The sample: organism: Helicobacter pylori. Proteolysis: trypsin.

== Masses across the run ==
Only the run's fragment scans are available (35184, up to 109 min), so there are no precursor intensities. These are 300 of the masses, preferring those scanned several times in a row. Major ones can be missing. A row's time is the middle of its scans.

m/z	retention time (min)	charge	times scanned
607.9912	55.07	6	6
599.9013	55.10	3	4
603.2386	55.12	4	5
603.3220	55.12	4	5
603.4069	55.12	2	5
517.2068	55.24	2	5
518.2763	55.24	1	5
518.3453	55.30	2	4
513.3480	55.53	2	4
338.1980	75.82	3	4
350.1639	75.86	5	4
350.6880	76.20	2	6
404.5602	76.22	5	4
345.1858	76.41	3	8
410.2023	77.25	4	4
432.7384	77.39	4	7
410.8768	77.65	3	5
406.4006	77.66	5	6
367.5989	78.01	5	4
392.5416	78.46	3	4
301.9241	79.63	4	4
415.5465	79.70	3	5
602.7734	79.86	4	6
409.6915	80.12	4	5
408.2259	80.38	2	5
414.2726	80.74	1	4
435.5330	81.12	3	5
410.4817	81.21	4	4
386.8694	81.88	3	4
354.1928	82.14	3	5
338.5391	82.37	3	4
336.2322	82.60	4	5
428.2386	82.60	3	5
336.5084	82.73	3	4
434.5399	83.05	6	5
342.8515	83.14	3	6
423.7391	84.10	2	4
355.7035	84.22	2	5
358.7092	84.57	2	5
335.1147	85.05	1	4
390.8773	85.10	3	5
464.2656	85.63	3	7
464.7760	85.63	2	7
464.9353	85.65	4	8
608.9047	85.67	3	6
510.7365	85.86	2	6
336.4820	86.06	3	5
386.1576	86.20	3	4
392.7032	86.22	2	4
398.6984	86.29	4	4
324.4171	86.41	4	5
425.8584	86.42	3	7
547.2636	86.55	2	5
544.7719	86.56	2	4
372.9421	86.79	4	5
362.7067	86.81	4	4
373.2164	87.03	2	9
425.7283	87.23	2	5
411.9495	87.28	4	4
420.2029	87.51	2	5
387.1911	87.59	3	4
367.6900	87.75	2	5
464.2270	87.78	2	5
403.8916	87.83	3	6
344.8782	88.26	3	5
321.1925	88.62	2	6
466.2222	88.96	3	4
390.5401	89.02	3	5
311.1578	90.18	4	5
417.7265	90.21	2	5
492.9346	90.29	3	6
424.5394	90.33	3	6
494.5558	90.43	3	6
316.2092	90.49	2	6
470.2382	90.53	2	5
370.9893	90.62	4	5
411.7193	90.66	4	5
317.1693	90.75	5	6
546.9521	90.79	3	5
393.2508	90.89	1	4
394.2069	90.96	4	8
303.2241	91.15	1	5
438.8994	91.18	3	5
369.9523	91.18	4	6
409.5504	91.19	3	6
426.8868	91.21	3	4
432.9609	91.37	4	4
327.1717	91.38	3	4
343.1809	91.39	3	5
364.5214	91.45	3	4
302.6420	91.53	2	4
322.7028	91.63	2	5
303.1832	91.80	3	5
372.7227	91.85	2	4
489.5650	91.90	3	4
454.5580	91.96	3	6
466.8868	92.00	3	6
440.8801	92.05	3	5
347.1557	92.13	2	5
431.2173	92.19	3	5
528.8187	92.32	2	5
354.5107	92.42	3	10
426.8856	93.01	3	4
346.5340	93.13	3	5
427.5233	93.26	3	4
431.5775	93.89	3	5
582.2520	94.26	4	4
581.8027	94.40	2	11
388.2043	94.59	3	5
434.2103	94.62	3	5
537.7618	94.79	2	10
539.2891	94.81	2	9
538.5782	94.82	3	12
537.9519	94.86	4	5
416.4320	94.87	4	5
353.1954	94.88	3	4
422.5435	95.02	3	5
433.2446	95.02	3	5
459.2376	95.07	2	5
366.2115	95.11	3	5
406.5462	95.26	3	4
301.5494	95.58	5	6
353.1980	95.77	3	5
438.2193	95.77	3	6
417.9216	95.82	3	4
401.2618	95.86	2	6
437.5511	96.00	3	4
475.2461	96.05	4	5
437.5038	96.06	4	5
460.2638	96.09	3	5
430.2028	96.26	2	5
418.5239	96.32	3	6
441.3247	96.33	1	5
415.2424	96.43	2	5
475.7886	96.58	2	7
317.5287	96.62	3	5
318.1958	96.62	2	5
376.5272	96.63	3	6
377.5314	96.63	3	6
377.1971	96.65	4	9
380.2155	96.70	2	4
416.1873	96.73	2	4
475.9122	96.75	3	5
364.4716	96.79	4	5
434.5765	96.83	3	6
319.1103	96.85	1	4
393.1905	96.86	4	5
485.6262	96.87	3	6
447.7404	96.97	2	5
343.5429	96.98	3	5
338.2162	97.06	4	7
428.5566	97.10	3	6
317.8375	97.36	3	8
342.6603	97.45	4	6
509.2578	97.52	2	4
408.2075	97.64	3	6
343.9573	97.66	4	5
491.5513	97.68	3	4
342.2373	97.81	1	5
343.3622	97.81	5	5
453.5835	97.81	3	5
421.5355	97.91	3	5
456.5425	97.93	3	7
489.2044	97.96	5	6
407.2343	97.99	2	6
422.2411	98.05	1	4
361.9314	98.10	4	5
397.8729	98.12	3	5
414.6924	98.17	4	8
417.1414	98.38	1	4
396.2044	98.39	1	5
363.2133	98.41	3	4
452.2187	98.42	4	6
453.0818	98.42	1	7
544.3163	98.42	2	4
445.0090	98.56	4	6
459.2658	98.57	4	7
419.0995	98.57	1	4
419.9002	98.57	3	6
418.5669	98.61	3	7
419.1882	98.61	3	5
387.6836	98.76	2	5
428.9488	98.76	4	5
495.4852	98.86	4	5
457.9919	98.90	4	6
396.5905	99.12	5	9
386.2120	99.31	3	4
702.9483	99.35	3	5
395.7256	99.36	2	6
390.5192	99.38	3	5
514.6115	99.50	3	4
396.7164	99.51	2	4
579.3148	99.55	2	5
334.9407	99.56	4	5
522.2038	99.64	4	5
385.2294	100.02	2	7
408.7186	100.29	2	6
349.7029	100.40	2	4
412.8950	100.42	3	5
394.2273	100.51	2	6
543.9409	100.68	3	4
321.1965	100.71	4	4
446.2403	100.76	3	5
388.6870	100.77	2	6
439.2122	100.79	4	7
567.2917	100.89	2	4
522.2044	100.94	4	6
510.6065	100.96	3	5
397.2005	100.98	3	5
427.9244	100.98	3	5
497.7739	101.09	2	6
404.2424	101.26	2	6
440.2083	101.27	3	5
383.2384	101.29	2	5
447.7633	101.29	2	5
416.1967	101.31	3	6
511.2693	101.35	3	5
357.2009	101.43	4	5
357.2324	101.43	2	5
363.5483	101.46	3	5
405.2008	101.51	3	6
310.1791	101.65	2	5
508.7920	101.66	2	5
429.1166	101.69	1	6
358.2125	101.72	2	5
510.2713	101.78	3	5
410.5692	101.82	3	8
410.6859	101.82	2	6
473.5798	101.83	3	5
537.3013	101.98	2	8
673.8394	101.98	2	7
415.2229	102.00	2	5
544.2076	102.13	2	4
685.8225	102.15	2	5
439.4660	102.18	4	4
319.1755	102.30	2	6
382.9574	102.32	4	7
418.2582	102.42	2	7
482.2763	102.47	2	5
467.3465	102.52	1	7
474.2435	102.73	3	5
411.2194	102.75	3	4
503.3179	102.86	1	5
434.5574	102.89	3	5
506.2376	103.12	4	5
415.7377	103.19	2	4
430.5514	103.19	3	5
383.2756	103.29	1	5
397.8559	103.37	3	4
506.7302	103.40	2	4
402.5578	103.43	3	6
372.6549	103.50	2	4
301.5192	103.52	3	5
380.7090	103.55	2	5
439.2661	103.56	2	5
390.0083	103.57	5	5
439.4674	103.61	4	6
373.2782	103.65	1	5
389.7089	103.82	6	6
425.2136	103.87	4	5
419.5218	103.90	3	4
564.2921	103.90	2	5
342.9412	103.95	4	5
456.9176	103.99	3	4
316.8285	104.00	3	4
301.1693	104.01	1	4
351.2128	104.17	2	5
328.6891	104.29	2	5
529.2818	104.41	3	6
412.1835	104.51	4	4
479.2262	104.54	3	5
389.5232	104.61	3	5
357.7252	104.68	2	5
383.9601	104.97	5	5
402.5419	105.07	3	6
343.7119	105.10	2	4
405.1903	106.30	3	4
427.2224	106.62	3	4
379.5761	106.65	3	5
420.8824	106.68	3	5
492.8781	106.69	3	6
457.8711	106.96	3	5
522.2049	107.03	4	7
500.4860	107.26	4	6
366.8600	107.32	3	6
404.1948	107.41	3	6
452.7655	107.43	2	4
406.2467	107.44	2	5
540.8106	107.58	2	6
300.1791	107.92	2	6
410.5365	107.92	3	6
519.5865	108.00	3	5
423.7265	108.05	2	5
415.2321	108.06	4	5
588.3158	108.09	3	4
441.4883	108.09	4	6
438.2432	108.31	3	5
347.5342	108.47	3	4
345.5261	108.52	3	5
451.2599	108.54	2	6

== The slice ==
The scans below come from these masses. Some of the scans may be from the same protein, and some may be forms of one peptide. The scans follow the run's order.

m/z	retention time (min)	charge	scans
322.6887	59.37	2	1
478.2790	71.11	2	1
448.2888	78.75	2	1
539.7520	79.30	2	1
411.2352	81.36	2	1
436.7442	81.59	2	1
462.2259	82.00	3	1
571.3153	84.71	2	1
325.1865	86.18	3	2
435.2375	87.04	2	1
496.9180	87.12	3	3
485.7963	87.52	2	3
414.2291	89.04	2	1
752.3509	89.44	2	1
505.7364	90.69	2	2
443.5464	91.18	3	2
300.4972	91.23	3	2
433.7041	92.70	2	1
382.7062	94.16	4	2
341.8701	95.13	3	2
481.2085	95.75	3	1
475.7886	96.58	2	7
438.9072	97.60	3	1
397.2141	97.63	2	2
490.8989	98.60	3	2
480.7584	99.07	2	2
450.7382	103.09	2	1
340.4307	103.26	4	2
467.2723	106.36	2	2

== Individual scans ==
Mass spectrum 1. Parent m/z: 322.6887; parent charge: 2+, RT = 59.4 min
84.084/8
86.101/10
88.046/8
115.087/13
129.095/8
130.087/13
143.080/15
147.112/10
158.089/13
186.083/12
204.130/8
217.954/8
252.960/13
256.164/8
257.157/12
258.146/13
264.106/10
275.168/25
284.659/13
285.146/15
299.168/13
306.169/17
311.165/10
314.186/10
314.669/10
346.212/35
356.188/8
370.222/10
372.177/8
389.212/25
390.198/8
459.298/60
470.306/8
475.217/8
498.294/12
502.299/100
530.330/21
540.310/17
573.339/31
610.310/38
Fragment matches: 115.087 is a2 | 130.087 is y1-NH3 | 143.080 is b2 | 147.112 is y1 | 158.089 is internal-NA-CO | 186.083 is internal-NA | 204.130 is y2 | 256.164 is b3 | 257.157 is y3-H2O | 258.146 is y3-NH3 | 275.168 is y3 | 299.168 is internal-AIN | 314.186 is precursor-NH3(2+) | 356.188 is internal-INAG | 372.177 is y4-NH3 | 389.212 is y4 | 502.299 is y5 | 573.339 is y6
Match: AAINAGK - 0.99

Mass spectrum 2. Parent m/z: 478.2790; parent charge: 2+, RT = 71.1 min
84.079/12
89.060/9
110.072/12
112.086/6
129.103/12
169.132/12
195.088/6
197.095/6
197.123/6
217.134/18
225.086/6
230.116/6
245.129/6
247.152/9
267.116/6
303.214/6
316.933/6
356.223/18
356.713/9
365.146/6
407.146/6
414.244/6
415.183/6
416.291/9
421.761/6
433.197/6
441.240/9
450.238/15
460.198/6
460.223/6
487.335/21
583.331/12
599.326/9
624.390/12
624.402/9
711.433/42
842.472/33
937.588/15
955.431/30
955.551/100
Fragment matches: 84.079 is immonium K-NH3 | 110.072 is immonium H | 112.086 is immonium R-NH3 | 129.103 is y1-H2O | 217.134 is a2 | 245.129 is b2 | 303.214 is y2 | 356.223 is y6(2+) | 416.291 is y3 | 487.335 is y4 | 624.390 is y5 | 711.433 is y6 | 842.472 is y7 | 955.551 is precursor
Match: LMSHALRK - 0.99

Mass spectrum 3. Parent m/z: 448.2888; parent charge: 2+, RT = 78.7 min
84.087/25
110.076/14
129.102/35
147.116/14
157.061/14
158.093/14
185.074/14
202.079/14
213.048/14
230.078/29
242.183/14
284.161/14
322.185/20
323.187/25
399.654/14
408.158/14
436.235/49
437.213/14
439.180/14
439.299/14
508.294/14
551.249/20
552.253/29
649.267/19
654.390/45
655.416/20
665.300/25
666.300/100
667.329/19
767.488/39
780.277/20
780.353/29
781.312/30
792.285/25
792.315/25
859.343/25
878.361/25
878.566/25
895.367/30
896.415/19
Fragment matches: 129.102 is y1-H2O | 147.116 is y1 | 242.183 is b2 | 284.161 is y2 | 439.299 is precursor-H2O(2+) | 654.390 is y6 | 767.488 is y7
Match: KITGVLHK - 0.90

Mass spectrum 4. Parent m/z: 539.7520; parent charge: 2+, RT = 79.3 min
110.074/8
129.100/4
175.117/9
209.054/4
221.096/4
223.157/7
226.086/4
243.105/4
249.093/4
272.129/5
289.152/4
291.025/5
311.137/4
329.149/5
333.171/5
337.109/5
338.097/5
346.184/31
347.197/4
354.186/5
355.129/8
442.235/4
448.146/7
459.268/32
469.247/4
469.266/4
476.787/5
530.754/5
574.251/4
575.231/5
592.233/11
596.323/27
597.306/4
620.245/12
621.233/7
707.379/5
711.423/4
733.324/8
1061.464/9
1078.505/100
Fragment matches: 110.074 is immonium H | 175.117 is y1 | 209.054 is b2-NH3 | 226.086 is b2 | 272.129 is y2-NH3 | 289.152 is y2 | 329.149 is y3-NH3 | 337.109 is b3-H2O | 338.097 is b3-NH3 | 346.184 is y3 | 354.186 is y6-NH3(2+) | 355.129 is b3 | 442.235 is y4-NH3 | 459.268 is y4 | 530.754 is precursor-H2O(2+) | 596.323 is y5 | 620.245 is b5 | 707.379 is y6-NH3 | 733.324 is b6 | 1078.505 is precursor
Match: [Gln->pyro-Glu]-QNEQHIGNR - 0.99

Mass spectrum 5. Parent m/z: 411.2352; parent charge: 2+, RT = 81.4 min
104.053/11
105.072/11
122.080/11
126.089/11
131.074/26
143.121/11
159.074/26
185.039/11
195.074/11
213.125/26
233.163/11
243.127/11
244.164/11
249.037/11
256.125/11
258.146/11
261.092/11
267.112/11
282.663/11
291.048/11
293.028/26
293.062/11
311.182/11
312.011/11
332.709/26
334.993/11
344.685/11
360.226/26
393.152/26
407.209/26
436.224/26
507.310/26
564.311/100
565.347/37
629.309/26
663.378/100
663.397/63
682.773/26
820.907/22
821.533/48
Fragment matches: 159.074 is b2 | 258.146 is b3 | 282.663 is y5(2+) | 360.226 is y3 | 507.310 is y4 | 564.311 is y5 | 663.397 is y6
Match: SAVGFGRK - 0.99

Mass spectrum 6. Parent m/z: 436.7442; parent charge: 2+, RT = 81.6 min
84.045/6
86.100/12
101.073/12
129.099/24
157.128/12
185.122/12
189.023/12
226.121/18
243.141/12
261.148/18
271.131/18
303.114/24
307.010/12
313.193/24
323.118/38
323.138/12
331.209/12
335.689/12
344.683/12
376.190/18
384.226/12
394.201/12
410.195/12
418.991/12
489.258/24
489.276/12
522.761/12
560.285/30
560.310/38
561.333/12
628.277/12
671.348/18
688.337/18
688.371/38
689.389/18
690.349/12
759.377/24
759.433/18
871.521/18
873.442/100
Fragment matches: 84.045 is immonium Q-NH3 | 86.100 is a1 | 101.073 is immonium Q | 157.128 is a2 | 185.122 is b2 | 243.141 is y2-H2O | 261.148 is y2 | 313.193 is b3 | 335.689 is y6-H2O(2+) | 344.683 is y6(2+) | 376.190 is y3 | 384.226 is b4 | 489.258 is y4 | 560.310 is y5 | 671.348 is y6-NH3 | 688.371 is y6 | 759.377 is y7
Match: LAQAIDNK - 0.99

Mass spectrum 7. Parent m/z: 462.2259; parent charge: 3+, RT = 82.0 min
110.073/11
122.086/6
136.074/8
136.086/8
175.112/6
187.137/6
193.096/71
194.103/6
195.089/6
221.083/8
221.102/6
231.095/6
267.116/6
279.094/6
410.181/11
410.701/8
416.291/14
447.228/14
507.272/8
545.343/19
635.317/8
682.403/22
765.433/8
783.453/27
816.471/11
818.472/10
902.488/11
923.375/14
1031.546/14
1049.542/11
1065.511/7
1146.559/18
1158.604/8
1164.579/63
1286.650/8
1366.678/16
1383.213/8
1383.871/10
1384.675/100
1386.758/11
Fragment matches: 110.073 is immonium H | 136.074 is immonium Y | 175.112 is y1 | 193.096 is a2 | 194.103 is a2 iso1 | 221.083 is b2 | 279.094 is internal-YD | 416.291 is y3 | 545.343 is y4 | 682.403 is y5 | 765.433 is y6-H2O | 783.453 is y6 | 902.488 is y7-H2O | 1031.546 is y8-H2O | 1049.542 is y8 | 1146.559 is y9-H2O | 1164.579 is y9 | 1384.675 is precursor
Match: GYDEHTHELKR - 0.99

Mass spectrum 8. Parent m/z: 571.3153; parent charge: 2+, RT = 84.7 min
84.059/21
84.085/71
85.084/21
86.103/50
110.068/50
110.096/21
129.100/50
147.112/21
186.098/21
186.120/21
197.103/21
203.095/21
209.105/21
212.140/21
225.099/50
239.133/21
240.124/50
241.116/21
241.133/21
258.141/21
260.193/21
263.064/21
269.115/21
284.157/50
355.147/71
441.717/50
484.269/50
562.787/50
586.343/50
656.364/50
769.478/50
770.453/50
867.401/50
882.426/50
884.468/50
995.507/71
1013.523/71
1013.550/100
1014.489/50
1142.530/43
Fragment matches: 110.068 is immonium H | 129.100 is y1-H2O | 147.112 is y1 | 240.124 is b2-H2O | 241.116 is b2-NH3 | 258.141 is b2 | 260.193 is y2 | 284.157 is y5-H2O(2+) | 355.147 is b3-H2O | 441.717 is b8(2+) | 484.269 is y4 | 562.787 is precursor-NH3(2+) | 656.364 is y6 | 882.426 is b8 | 884.468 is y8 | 995.507 is b9 | 1013.523 is y9
Match: KEDLATHSLK - 0.99

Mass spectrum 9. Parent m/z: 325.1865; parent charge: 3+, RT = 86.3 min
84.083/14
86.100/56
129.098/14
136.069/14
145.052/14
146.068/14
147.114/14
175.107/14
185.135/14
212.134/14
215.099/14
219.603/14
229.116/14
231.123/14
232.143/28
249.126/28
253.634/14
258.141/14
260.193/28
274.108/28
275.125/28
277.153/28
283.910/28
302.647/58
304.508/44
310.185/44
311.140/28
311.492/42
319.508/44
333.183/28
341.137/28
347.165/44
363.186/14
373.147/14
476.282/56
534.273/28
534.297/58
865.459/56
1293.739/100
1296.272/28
Fragment matches: 84.083 is immonium K-NH3 | 147.114 is y1 | 212.134 is y3(2+) | 260.193 is y2 | 319.508 is precursor-NH3(3+) | 534.273 is b5-NH3
Match: KDLGHYLK - 0.60

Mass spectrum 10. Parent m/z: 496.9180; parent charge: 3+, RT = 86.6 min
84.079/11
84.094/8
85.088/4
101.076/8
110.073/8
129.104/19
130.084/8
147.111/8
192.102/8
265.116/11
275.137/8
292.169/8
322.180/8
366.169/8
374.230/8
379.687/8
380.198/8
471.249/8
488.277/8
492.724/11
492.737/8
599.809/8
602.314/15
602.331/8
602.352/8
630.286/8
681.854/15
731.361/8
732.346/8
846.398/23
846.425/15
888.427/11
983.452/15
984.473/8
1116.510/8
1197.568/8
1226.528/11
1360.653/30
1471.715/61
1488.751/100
Fragment matches: 84.079 is immonium K-NH3 | 110.073 is immonium H | 129.104 is y1-H2O | 130.084 is y1-NH3 | 147.111 is y1 | 275.137 is b2-NH3 | 292.169 is b2 | 322.180 is b5(2+) | 366.169 is internal-IHD | 374.230 is y3 | 379.687 is b6(2+) | 471.249 is y4-NH3 | 488.277 is y4 | 492.724 is b8-NH3(2+) | 602.331 is y5 | 731.361 is y6 | 846.398 is y7 | 983.452 is y8 | 984.473 is b8-NH3 | 1197.568 is y10 | 1226.528 is b10-NH3 | 1360.653 is y11 | 1488.751 is precursor
Match: KYTIHDENNQVK - 0.95

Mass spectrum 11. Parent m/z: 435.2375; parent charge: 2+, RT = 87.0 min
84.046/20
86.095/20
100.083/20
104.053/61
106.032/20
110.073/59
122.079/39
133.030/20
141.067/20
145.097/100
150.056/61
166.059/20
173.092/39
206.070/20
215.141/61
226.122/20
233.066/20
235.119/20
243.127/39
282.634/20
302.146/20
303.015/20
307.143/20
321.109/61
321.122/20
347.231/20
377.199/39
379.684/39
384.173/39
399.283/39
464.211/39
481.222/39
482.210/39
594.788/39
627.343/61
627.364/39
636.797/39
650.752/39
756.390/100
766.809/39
Fragment matches: 84.046 is immonium E-H2O | 86.095 is immonium L/I | 110.073 is immonium H | 215.141 is a2 | 243.127 is b2 | 377.199 is y3 | 627.343 is y5 | 756.390 is y6
Match: LEIHTEK - 0.50

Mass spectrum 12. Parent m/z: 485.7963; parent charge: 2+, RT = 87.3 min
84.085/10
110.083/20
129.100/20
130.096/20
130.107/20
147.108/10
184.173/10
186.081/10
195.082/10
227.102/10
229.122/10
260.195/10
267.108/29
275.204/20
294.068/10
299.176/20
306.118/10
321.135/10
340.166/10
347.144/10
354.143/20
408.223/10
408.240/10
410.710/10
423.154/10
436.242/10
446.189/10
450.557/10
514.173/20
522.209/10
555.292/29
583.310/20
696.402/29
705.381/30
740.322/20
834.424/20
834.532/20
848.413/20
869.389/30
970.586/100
Fragment matches: 129.100 is y1-H2O | 147.108 is y1 | 195.082 is b2 | 275.204 is y2 | 306.118 is b3-NH3 | 408.240 is a4 | 436.242 is b4 | 583.310 is b5 | 696.402 is b6 | 970.586 is precursor
Match: HGQLFIKK - 0.99

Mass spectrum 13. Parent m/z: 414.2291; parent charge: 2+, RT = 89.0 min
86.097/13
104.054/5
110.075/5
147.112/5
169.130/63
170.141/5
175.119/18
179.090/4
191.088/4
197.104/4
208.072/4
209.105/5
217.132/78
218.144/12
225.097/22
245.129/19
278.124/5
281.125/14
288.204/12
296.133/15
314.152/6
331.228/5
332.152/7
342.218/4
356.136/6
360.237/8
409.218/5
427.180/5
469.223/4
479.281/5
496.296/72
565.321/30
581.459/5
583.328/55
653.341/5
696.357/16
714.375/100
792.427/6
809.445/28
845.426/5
Relative to scan 2, this peptide measures about 128.10 Da lighter. Shared peaks include scan 2's b2. Shifted by that mass: that scan's y2 to 175.119 (y1 here), y5 to 496.296 (y4 here), y6 to 583.328 (y5 here), y7 to 714.375 (y6 here).
Fragment matches: 86.097 is immonium L/I | 104.054 is immonium M | 175.119 is y1 | 197.104 is internal-SH-CO | 209.105 is internal-HA | 217.132 is a2 | 225.097 is internal-SH | 245.129 is b2 | 278.124 is internal-SHA-H2O | 288.204 is y2 | 296.133 is internal-SHA | 314.152 is b3-H2O | 332.152 is b3 | 342.218 is y3-NH3 | 356.136 is internal-MSH | 409.218 is internal-SHAL | 427.180 is internal-MSHA | 469.223 is b4 | 479.281 is y4-NH3 | 496.296 is y4 | 565.321 is y5-H2O | 583.328 is y5 | 653.341 is b6 | 696.357 is y6-H2O | 714.375 is y6
Match: LMSHALR - 0.99

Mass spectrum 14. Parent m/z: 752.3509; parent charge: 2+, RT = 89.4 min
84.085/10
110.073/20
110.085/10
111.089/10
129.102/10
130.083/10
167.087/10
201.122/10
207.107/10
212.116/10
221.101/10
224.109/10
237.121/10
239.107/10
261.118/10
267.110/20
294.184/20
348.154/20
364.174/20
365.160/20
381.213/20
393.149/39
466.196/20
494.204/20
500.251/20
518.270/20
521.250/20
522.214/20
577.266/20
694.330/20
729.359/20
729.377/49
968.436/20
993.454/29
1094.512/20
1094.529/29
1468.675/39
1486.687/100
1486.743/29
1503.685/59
Fragment matches: 110.073 is immonium H | 129.102 is y1-H2O | 130.083 is y1-NH3 | 294.184 is y2 | 364.174 is y3-NH3 | 381.213 is y3 | 393.149 is b4-NH3 | 494.204 is b5-NH3 | 500.251 is y4-H2O | 518.270 is y4 | 729.359 is y6 | 968.436 is b9-H2O | 993.454 is y8 | 1094.529 is y9 | 1503.685 is precursor
Match: QSGHTTYPNHSFK - 0.99

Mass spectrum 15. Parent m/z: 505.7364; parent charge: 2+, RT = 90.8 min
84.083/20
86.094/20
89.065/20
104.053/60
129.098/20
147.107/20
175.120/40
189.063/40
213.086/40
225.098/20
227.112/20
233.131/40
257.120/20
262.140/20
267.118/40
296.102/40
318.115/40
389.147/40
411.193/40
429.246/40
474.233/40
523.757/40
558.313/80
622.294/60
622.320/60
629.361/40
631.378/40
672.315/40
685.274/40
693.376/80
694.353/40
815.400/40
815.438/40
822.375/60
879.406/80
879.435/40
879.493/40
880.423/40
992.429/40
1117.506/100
Fragment matches: 84.083 is immonium K-NH3 | 86.094 is immonium L/I | 104.053 is immonium M | 129.098 is y1-H2O | 189.063 is b2 | 318.115 is b3 | 389.147 is b4 | 622.320 is y5 | 629.361 is y6-CH4SO | 693.376 is y6 | 822.375 is y7 | 879.435 is y8
Match: MGEASQM[Oxidation]LK - 0.99

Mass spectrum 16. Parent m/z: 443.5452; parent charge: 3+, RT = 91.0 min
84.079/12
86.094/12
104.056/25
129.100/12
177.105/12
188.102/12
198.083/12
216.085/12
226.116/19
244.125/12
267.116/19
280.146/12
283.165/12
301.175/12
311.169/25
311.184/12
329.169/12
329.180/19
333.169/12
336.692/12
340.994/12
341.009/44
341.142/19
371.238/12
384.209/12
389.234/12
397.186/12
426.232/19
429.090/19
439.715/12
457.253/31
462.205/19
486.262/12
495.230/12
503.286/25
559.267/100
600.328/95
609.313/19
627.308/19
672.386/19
Fragment matches: no assignments
Match: unassigned

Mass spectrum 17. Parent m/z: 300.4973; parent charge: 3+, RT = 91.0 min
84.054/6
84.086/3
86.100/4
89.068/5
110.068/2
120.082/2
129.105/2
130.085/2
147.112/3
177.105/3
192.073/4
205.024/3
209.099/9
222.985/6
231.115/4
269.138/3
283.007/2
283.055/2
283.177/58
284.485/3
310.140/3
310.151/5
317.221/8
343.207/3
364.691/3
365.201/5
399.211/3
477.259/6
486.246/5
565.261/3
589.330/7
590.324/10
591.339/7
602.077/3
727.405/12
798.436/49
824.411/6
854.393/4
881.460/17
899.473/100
Fragment matches: 86.100 is immonium L/I | 129.105 is y1-H2O | 130.085 is y1-NH3 | 147.112 is y1 | 310.151 is b3 | 317.221 is y3 | 477.259 is y4 | 565.261 is b5-H2O | 590.324 is y5 | 727.405 is y6 | 798.436 is y7 | 899.473 is precursor
Match: TAHLC[Carbamidomethyl]GIK - 0.99

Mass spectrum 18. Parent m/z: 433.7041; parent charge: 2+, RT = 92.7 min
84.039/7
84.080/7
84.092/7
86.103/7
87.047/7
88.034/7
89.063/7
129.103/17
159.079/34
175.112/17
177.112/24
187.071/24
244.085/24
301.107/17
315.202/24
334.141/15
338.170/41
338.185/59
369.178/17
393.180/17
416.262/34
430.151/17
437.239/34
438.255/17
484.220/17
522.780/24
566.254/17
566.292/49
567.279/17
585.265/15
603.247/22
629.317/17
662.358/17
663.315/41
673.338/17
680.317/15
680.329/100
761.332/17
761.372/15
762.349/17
Fragment matches: 159.079 is a2 | 175.112 is y1 | 187.071 is b2 | 301.107 is b3 | 338.185 is y2 | 430.151 is b4 | 437.239 is y3 | 566.292 is y4 | 663.315 is y5-NH3 | 680.329 is y5
Match: DANEVYR - 0.99

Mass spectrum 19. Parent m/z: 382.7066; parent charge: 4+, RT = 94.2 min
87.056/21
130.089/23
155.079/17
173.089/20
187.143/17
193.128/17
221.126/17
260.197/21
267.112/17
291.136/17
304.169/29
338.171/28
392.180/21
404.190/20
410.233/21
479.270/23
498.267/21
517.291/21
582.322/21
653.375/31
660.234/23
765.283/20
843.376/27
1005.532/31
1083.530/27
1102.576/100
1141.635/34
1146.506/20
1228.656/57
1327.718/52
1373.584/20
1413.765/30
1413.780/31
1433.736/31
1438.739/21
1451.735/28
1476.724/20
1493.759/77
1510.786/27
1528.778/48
Fragment matches: 87.056 is a1 | 130.089 is y1-NH3 | 260.197 is y2 | 653.375 is y6 | 1005.532 is y9 | 1102.576 is y10 | 1413.765 is y13
Match: NPLTPTNHANHAIK - 0.90

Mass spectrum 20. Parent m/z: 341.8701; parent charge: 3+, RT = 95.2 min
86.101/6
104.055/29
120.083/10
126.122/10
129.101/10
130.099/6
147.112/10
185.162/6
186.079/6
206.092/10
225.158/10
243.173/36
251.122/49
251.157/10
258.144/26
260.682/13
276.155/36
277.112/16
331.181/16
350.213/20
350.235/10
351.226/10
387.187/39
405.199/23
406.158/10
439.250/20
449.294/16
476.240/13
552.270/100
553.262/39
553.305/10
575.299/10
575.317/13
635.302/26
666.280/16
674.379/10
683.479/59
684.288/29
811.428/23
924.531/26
Fragment matches: 129.101 is y1-H2O | 147.112 is y1 | 185.162 is a2 | 350.213 is b3 | 439.250 is b9(2+) | 449.294 is b4 | 476.240 is y5 | 575.317 is y6 | 674.379 is y7 | 811.428 is y8 | 924.531 is y9
Match: VIHVVGTNGK - 0.99

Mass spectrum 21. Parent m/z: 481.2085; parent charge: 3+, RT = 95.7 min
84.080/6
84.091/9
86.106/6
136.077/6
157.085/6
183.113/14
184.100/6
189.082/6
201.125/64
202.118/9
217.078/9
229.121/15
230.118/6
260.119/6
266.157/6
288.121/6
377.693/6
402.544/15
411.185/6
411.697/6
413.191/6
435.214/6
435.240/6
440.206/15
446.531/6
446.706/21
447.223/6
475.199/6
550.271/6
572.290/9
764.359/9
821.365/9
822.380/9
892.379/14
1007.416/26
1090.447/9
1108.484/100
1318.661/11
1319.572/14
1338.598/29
Fragment matches: 84.080 is immonium K-NH3 | 201.125 is a2 | 229.121 is b2 | 288.121 is internal-TDA | 435.240 is y3 | 475.199 is precursor-H2O(3+) | 550.271 is y4 | 892.379 is b8 | 1007.416 is b9
Match: DLTDAGMM[Carbamidomethyl]DC[Carbamidomethyl]KK - 0.15 or DLTDAGM[Carbamidomethyl]MDC[Carbamidomethyl]KK - 0.10 or DLTD[Carbamidomethyl]AGMMDC[Carbamidomethyl]KK - 0.10 or [Carbamidomethyl]-DLTDAGMMDC[Carbamidomethyl]KK - 0.05
These differ only in where the modification sits.

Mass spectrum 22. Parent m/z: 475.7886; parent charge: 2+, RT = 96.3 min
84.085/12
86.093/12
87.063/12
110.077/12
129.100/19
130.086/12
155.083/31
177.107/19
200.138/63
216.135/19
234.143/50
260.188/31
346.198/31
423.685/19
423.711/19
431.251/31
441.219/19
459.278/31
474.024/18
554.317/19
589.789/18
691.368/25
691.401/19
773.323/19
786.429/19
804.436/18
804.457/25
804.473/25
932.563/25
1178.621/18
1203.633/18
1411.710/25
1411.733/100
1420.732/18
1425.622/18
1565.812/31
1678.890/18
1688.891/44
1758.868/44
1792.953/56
Fragment matches: 86.093 is immonium L/I | 129.100 is y1-H2O | 130.086 is y1-NH3 | 260.188 is y2 | 346.198 is b5(2+) | 554.317 is b4 | 691.368 is b5 | 786.429 is b6-H2O | 804.457 is b6
Match: HRLFHLK - 0.99

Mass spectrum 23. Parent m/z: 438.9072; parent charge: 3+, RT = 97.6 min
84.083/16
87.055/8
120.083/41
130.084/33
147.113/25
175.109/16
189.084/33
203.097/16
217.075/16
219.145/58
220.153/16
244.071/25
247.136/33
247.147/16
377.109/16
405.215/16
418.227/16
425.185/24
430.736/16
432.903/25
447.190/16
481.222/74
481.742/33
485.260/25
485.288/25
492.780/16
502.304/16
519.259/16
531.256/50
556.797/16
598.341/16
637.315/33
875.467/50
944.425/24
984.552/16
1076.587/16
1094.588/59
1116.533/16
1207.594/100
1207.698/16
Fragment matches: 84.083 is immonium K-NH3 | 87.055 is immonium N | 130.084 is y1-NH3 | 147.113 is y1 | 175.109 is a2 | 203.097 is b2 | 432.903 is precursor-H2O(3+) | 492.780 is y9(2+) | 519.259 is b5 | 556.797 is y10(2+) | 598.341 is y11-H2O(2+) | 984.552 is y9 | 1094.588 is y10-H2O
Match: TTQTSINHTLAK - 0.90

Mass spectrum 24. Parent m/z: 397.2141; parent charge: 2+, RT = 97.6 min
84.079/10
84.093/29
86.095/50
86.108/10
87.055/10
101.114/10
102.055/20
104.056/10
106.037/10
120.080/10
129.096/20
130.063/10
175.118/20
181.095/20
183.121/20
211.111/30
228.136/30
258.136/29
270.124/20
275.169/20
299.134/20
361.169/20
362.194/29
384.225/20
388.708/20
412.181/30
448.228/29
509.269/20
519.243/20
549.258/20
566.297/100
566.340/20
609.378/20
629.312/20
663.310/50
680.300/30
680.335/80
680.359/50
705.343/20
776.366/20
Fragment matches: 84.079 is immonium K-NH3 | 86.095 is immonium L/I | 87.055 is immonium N | 120.080 is immonium F | 211.111 is b2-NH3 | 228.136 is b2 | 258.136 is y2-NH3 | 275.169 is y2 | 362.194 is y3 | 388.708 is precursor-NH3(2+) | 509.269 is y4 | 519.243 is b5 | 549.258 is y5-NH3 | 566.297 is y5 | 629.312 is b6-H2O | 663.310 is y6-NH3 | 680.335 is y6
Match: INGFSQK - 0.99

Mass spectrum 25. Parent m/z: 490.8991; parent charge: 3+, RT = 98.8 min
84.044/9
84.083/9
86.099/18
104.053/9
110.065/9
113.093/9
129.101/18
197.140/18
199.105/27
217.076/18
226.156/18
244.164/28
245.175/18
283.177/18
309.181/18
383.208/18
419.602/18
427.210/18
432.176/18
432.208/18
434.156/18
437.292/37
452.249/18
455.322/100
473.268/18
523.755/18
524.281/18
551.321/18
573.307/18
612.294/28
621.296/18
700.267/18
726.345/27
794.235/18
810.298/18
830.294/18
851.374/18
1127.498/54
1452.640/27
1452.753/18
Fragment matches: 84.044 is immonium E-H2O | 84.083 is immonium K-NH3 | 86.099 is immonium L/I | 129.101 is y1-H2O | 427.210 is b4-H2O | 432.208 is y7(2+) | 612.294 is y5 | 726.345 is y6 | 1127.498 is y9
Match: ETITYHNPC[Carbamidomethyl]HAK - 0.90

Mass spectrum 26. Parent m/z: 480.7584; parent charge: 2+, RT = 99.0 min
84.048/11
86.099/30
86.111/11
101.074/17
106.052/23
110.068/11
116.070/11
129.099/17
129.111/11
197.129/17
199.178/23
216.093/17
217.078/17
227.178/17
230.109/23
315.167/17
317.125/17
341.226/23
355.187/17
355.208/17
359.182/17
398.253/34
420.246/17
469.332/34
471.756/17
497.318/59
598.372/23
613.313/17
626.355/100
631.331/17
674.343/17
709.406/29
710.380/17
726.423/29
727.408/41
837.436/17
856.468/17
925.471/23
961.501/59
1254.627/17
Fragment matches: 86.099 is immonium L/I | 101.074 is immonium Q | 106.052 is y1 | 129.111 is a1 | 216.093 is y2-H2O | 217.078 is y2-NH3 | 230.109 is internal-TQ | 341.226 is b3 | 355.208 is b7-H2O(2+) | 398.253 is b4 | 471.756 is precursor-H2O(2+) | 497.318 is b5 | 598.372 is a6 | 626.355 is b6 | 709.406 is b7-H2O | 710.380 is b7-NH3 | 727.408 is b7 | 837.436 is b8-H2O
Match: RALGVETQS - 0.99

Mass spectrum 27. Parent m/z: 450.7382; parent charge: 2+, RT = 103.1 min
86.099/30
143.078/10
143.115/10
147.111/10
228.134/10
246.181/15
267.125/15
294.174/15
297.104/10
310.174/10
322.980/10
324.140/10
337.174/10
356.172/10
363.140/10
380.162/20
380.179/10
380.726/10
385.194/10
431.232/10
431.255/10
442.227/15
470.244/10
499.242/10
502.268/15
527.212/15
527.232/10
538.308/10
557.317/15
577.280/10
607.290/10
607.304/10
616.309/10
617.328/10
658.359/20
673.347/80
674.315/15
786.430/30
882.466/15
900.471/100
Fragment matches: 86.099 is immonium L/I | 147.111 is y1 | 228.134 is b3 | 294.174 is y2 | 337.174 is y6(2+) | 356.172 is internal-AHF | 380.162 is internal-GNAH | 385.194 is y7-NH3(2+) | 431.232 is y3 | 442.227 is precursor-NH3(2+) | 470.244 is b6 | 502.268 is y4 | 607.290 is b7 | 616.309 is y5 | 673.347 is y6 | 786.430 is y7 | 900.471 is precursor
Match: GGLGNAHFK - 0.99

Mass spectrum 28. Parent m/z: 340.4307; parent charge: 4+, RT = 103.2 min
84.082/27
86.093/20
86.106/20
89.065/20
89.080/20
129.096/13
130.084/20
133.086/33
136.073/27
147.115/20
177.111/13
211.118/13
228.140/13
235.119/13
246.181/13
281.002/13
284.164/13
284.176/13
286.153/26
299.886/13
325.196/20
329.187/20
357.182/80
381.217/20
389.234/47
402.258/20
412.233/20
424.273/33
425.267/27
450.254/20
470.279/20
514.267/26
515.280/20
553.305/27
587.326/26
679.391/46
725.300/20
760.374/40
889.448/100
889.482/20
Fragment matches: 84.082 is immonium K-NH3 | 130.084 is y1-NH3 | 147.115 is y1 | 286.153 is b2 | 329.187 is a3 | 357.182 is b3 | 470.279 is b4 | 514.267 is internal-ELRD | 889.448 is y7
Match: REALELRDNDK - 0.99

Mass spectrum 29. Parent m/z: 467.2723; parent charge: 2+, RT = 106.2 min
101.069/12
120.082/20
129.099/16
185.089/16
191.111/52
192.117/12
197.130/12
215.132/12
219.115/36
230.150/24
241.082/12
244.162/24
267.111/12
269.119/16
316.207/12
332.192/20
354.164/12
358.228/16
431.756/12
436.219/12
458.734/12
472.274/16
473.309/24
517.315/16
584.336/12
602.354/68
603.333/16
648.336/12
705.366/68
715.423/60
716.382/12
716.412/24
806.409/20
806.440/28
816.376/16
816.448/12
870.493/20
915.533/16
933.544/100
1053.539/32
Fragment matches: 120.082 is immonium F | 129.099 is y1-H2O | 191.111 is a2 | 192.117 is a2 iso1 | 219.115 is b2 | 244.162 is y2 | 332.192 is b3 | 358.228 is y6(2+) | 431.756 is y7(2+) | 472.274 is internal-LETK | 473.309 is y4 | 584.336 is y5-H2O | 602.354 is y5 | 715.423 is y6 | 933.544 is precursor
Match: AFLETKPK - 0.99

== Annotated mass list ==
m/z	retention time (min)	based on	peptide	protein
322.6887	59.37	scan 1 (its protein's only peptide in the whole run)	AAINAGK	Acetyl-CoA C-acetyltransferase (A0ABD7CD11) (rests on one peptide)
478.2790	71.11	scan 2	LMSHALRK	recA
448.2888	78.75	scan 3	KITGVLHK	recA
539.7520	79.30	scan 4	[Gln->pyro-Glu]-QNEQHIGNR	recA
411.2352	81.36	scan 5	SAVGFGRK	L-glutamate gamma-semialdehyde dehydrogenase (A0A6F8ESG6)
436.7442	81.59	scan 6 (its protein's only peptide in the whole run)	LAQAIDNK	a variant or close relative of Phospho-2-dehydro-3-deoxyheptonate aldolase (A0A7K1P245) (rests on one peptide)
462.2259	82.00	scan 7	GYDEHTHELKR	L-glutamate gamma-semialdehyde dehydrogenase (A0A6F8ESG6)
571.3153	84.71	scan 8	KEDLATHSLK	mnmA
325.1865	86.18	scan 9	KDLGHYLK (uncertain)	-
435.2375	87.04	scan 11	LEIHTEK (only a guess)	Outer membrane efflux protein (A0AAD1G2Z6), if the peptide is right
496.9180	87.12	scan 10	KYTIHDENNQVK	rpsQ
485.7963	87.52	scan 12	HGQLFIKK	a variant or close relative of DUF874 family protein (A0AAN1JXT3)
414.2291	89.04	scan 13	LMSHALR	recA
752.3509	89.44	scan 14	QSGHTTYPNHSFK	L-glutamate gamma-semialdehyde dehydrogenase (A0A6F8ESG6)
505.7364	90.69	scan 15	MGEASQM[Oxidation]LK	korB
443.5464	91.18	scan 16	unknown	-
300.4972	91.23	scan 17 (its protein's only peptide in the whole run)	TAHLC[Carbamidomethyl]GIK	a variant or close relative of mqnC (rests on one peptide)
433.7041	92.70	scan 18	DANEVYR	Outer membrane efflux protein (A0AAD1G2Z6)
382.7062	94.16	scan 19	NPLTPTNHANHAIK	a variant or close relative of Flagellar hook-length control protein FliK (A0A7K1P1B0)
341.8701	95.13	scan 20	VIHVVGTNGK	Dihydrofolate synthase/folylpolyglutamate synthase (A0AAW8XCW2)
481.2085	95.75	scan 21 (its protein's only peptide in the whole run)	DLTDAGMM[Carbamidomethyl]DC[Carbamidomethyl]KK (only a guess)	tsf, if the peptide is right (rests on one peptide)
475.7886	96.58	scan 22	HRLFHLK	Hydantoinase/oxoprolinase family protein (A0AAW8XF78)
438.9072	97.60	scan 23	TTQTSINHTLAK	Flagellar hook-length control protein FliK (A0A7K1P1B0)
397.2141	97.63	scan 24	INGFSQK	Hydantoinase/oxoprolinase family protein (A0AAW8XF78)
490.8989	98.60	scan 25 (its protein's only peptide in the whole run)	ETITYHNPC[Carbamidomethyl]HAK	Glycolate oxidase iron-sulfur subunit (A0A438PU46) (rests on one peptide)
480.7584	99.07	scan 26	RALGVETQS	R4 protein (A0AAW8XEC0)
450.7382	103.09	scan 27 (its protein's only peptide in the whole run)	GGLGNAHFK	obgE (rests on one peptide)
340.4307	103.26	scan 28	REALELRDNDK	eno
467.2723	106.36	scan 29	AFLETKPK	Dihydrofolate synthase/folylpolyglutamate synthase (A0AAW8XCW2)

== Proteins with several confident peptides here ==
- Scans 2, 3, 4 and 13: 4 peptides of Protein RecA (recA, P42445). These scans cover residues 171-185 and 235-243 of its 347 residues.
- Scans 5, 7 and 14: 3 peptides of L-glutamate gamma-semialdehyde dehydrogenase (A0A6F8ESG6). These scans cover residues 465-477, 945-952 and 990-1000 of its 1185 residues.
- Scans 19 and 23: 2 peptides of Flagellar hook-length control protein FliK (F7218_06495, A0A7K1P1B0) or of its close relatives.
- Scans 20 and 29: 2 peptides of Dihydrofolate synthase/folylpolyglutamate synthase (RGC53_03910, A0AAW8XCW2). These scans cover residues 14-21 and 49-58 of its 394 residues.
- Scans 22 and 24: 2 peptides of Hydantoinase/oxoprolinase family protein (RGC53_06750, A0AAW8XF78). These scans cover residues 550-556 and 704-710 of its 713 residues.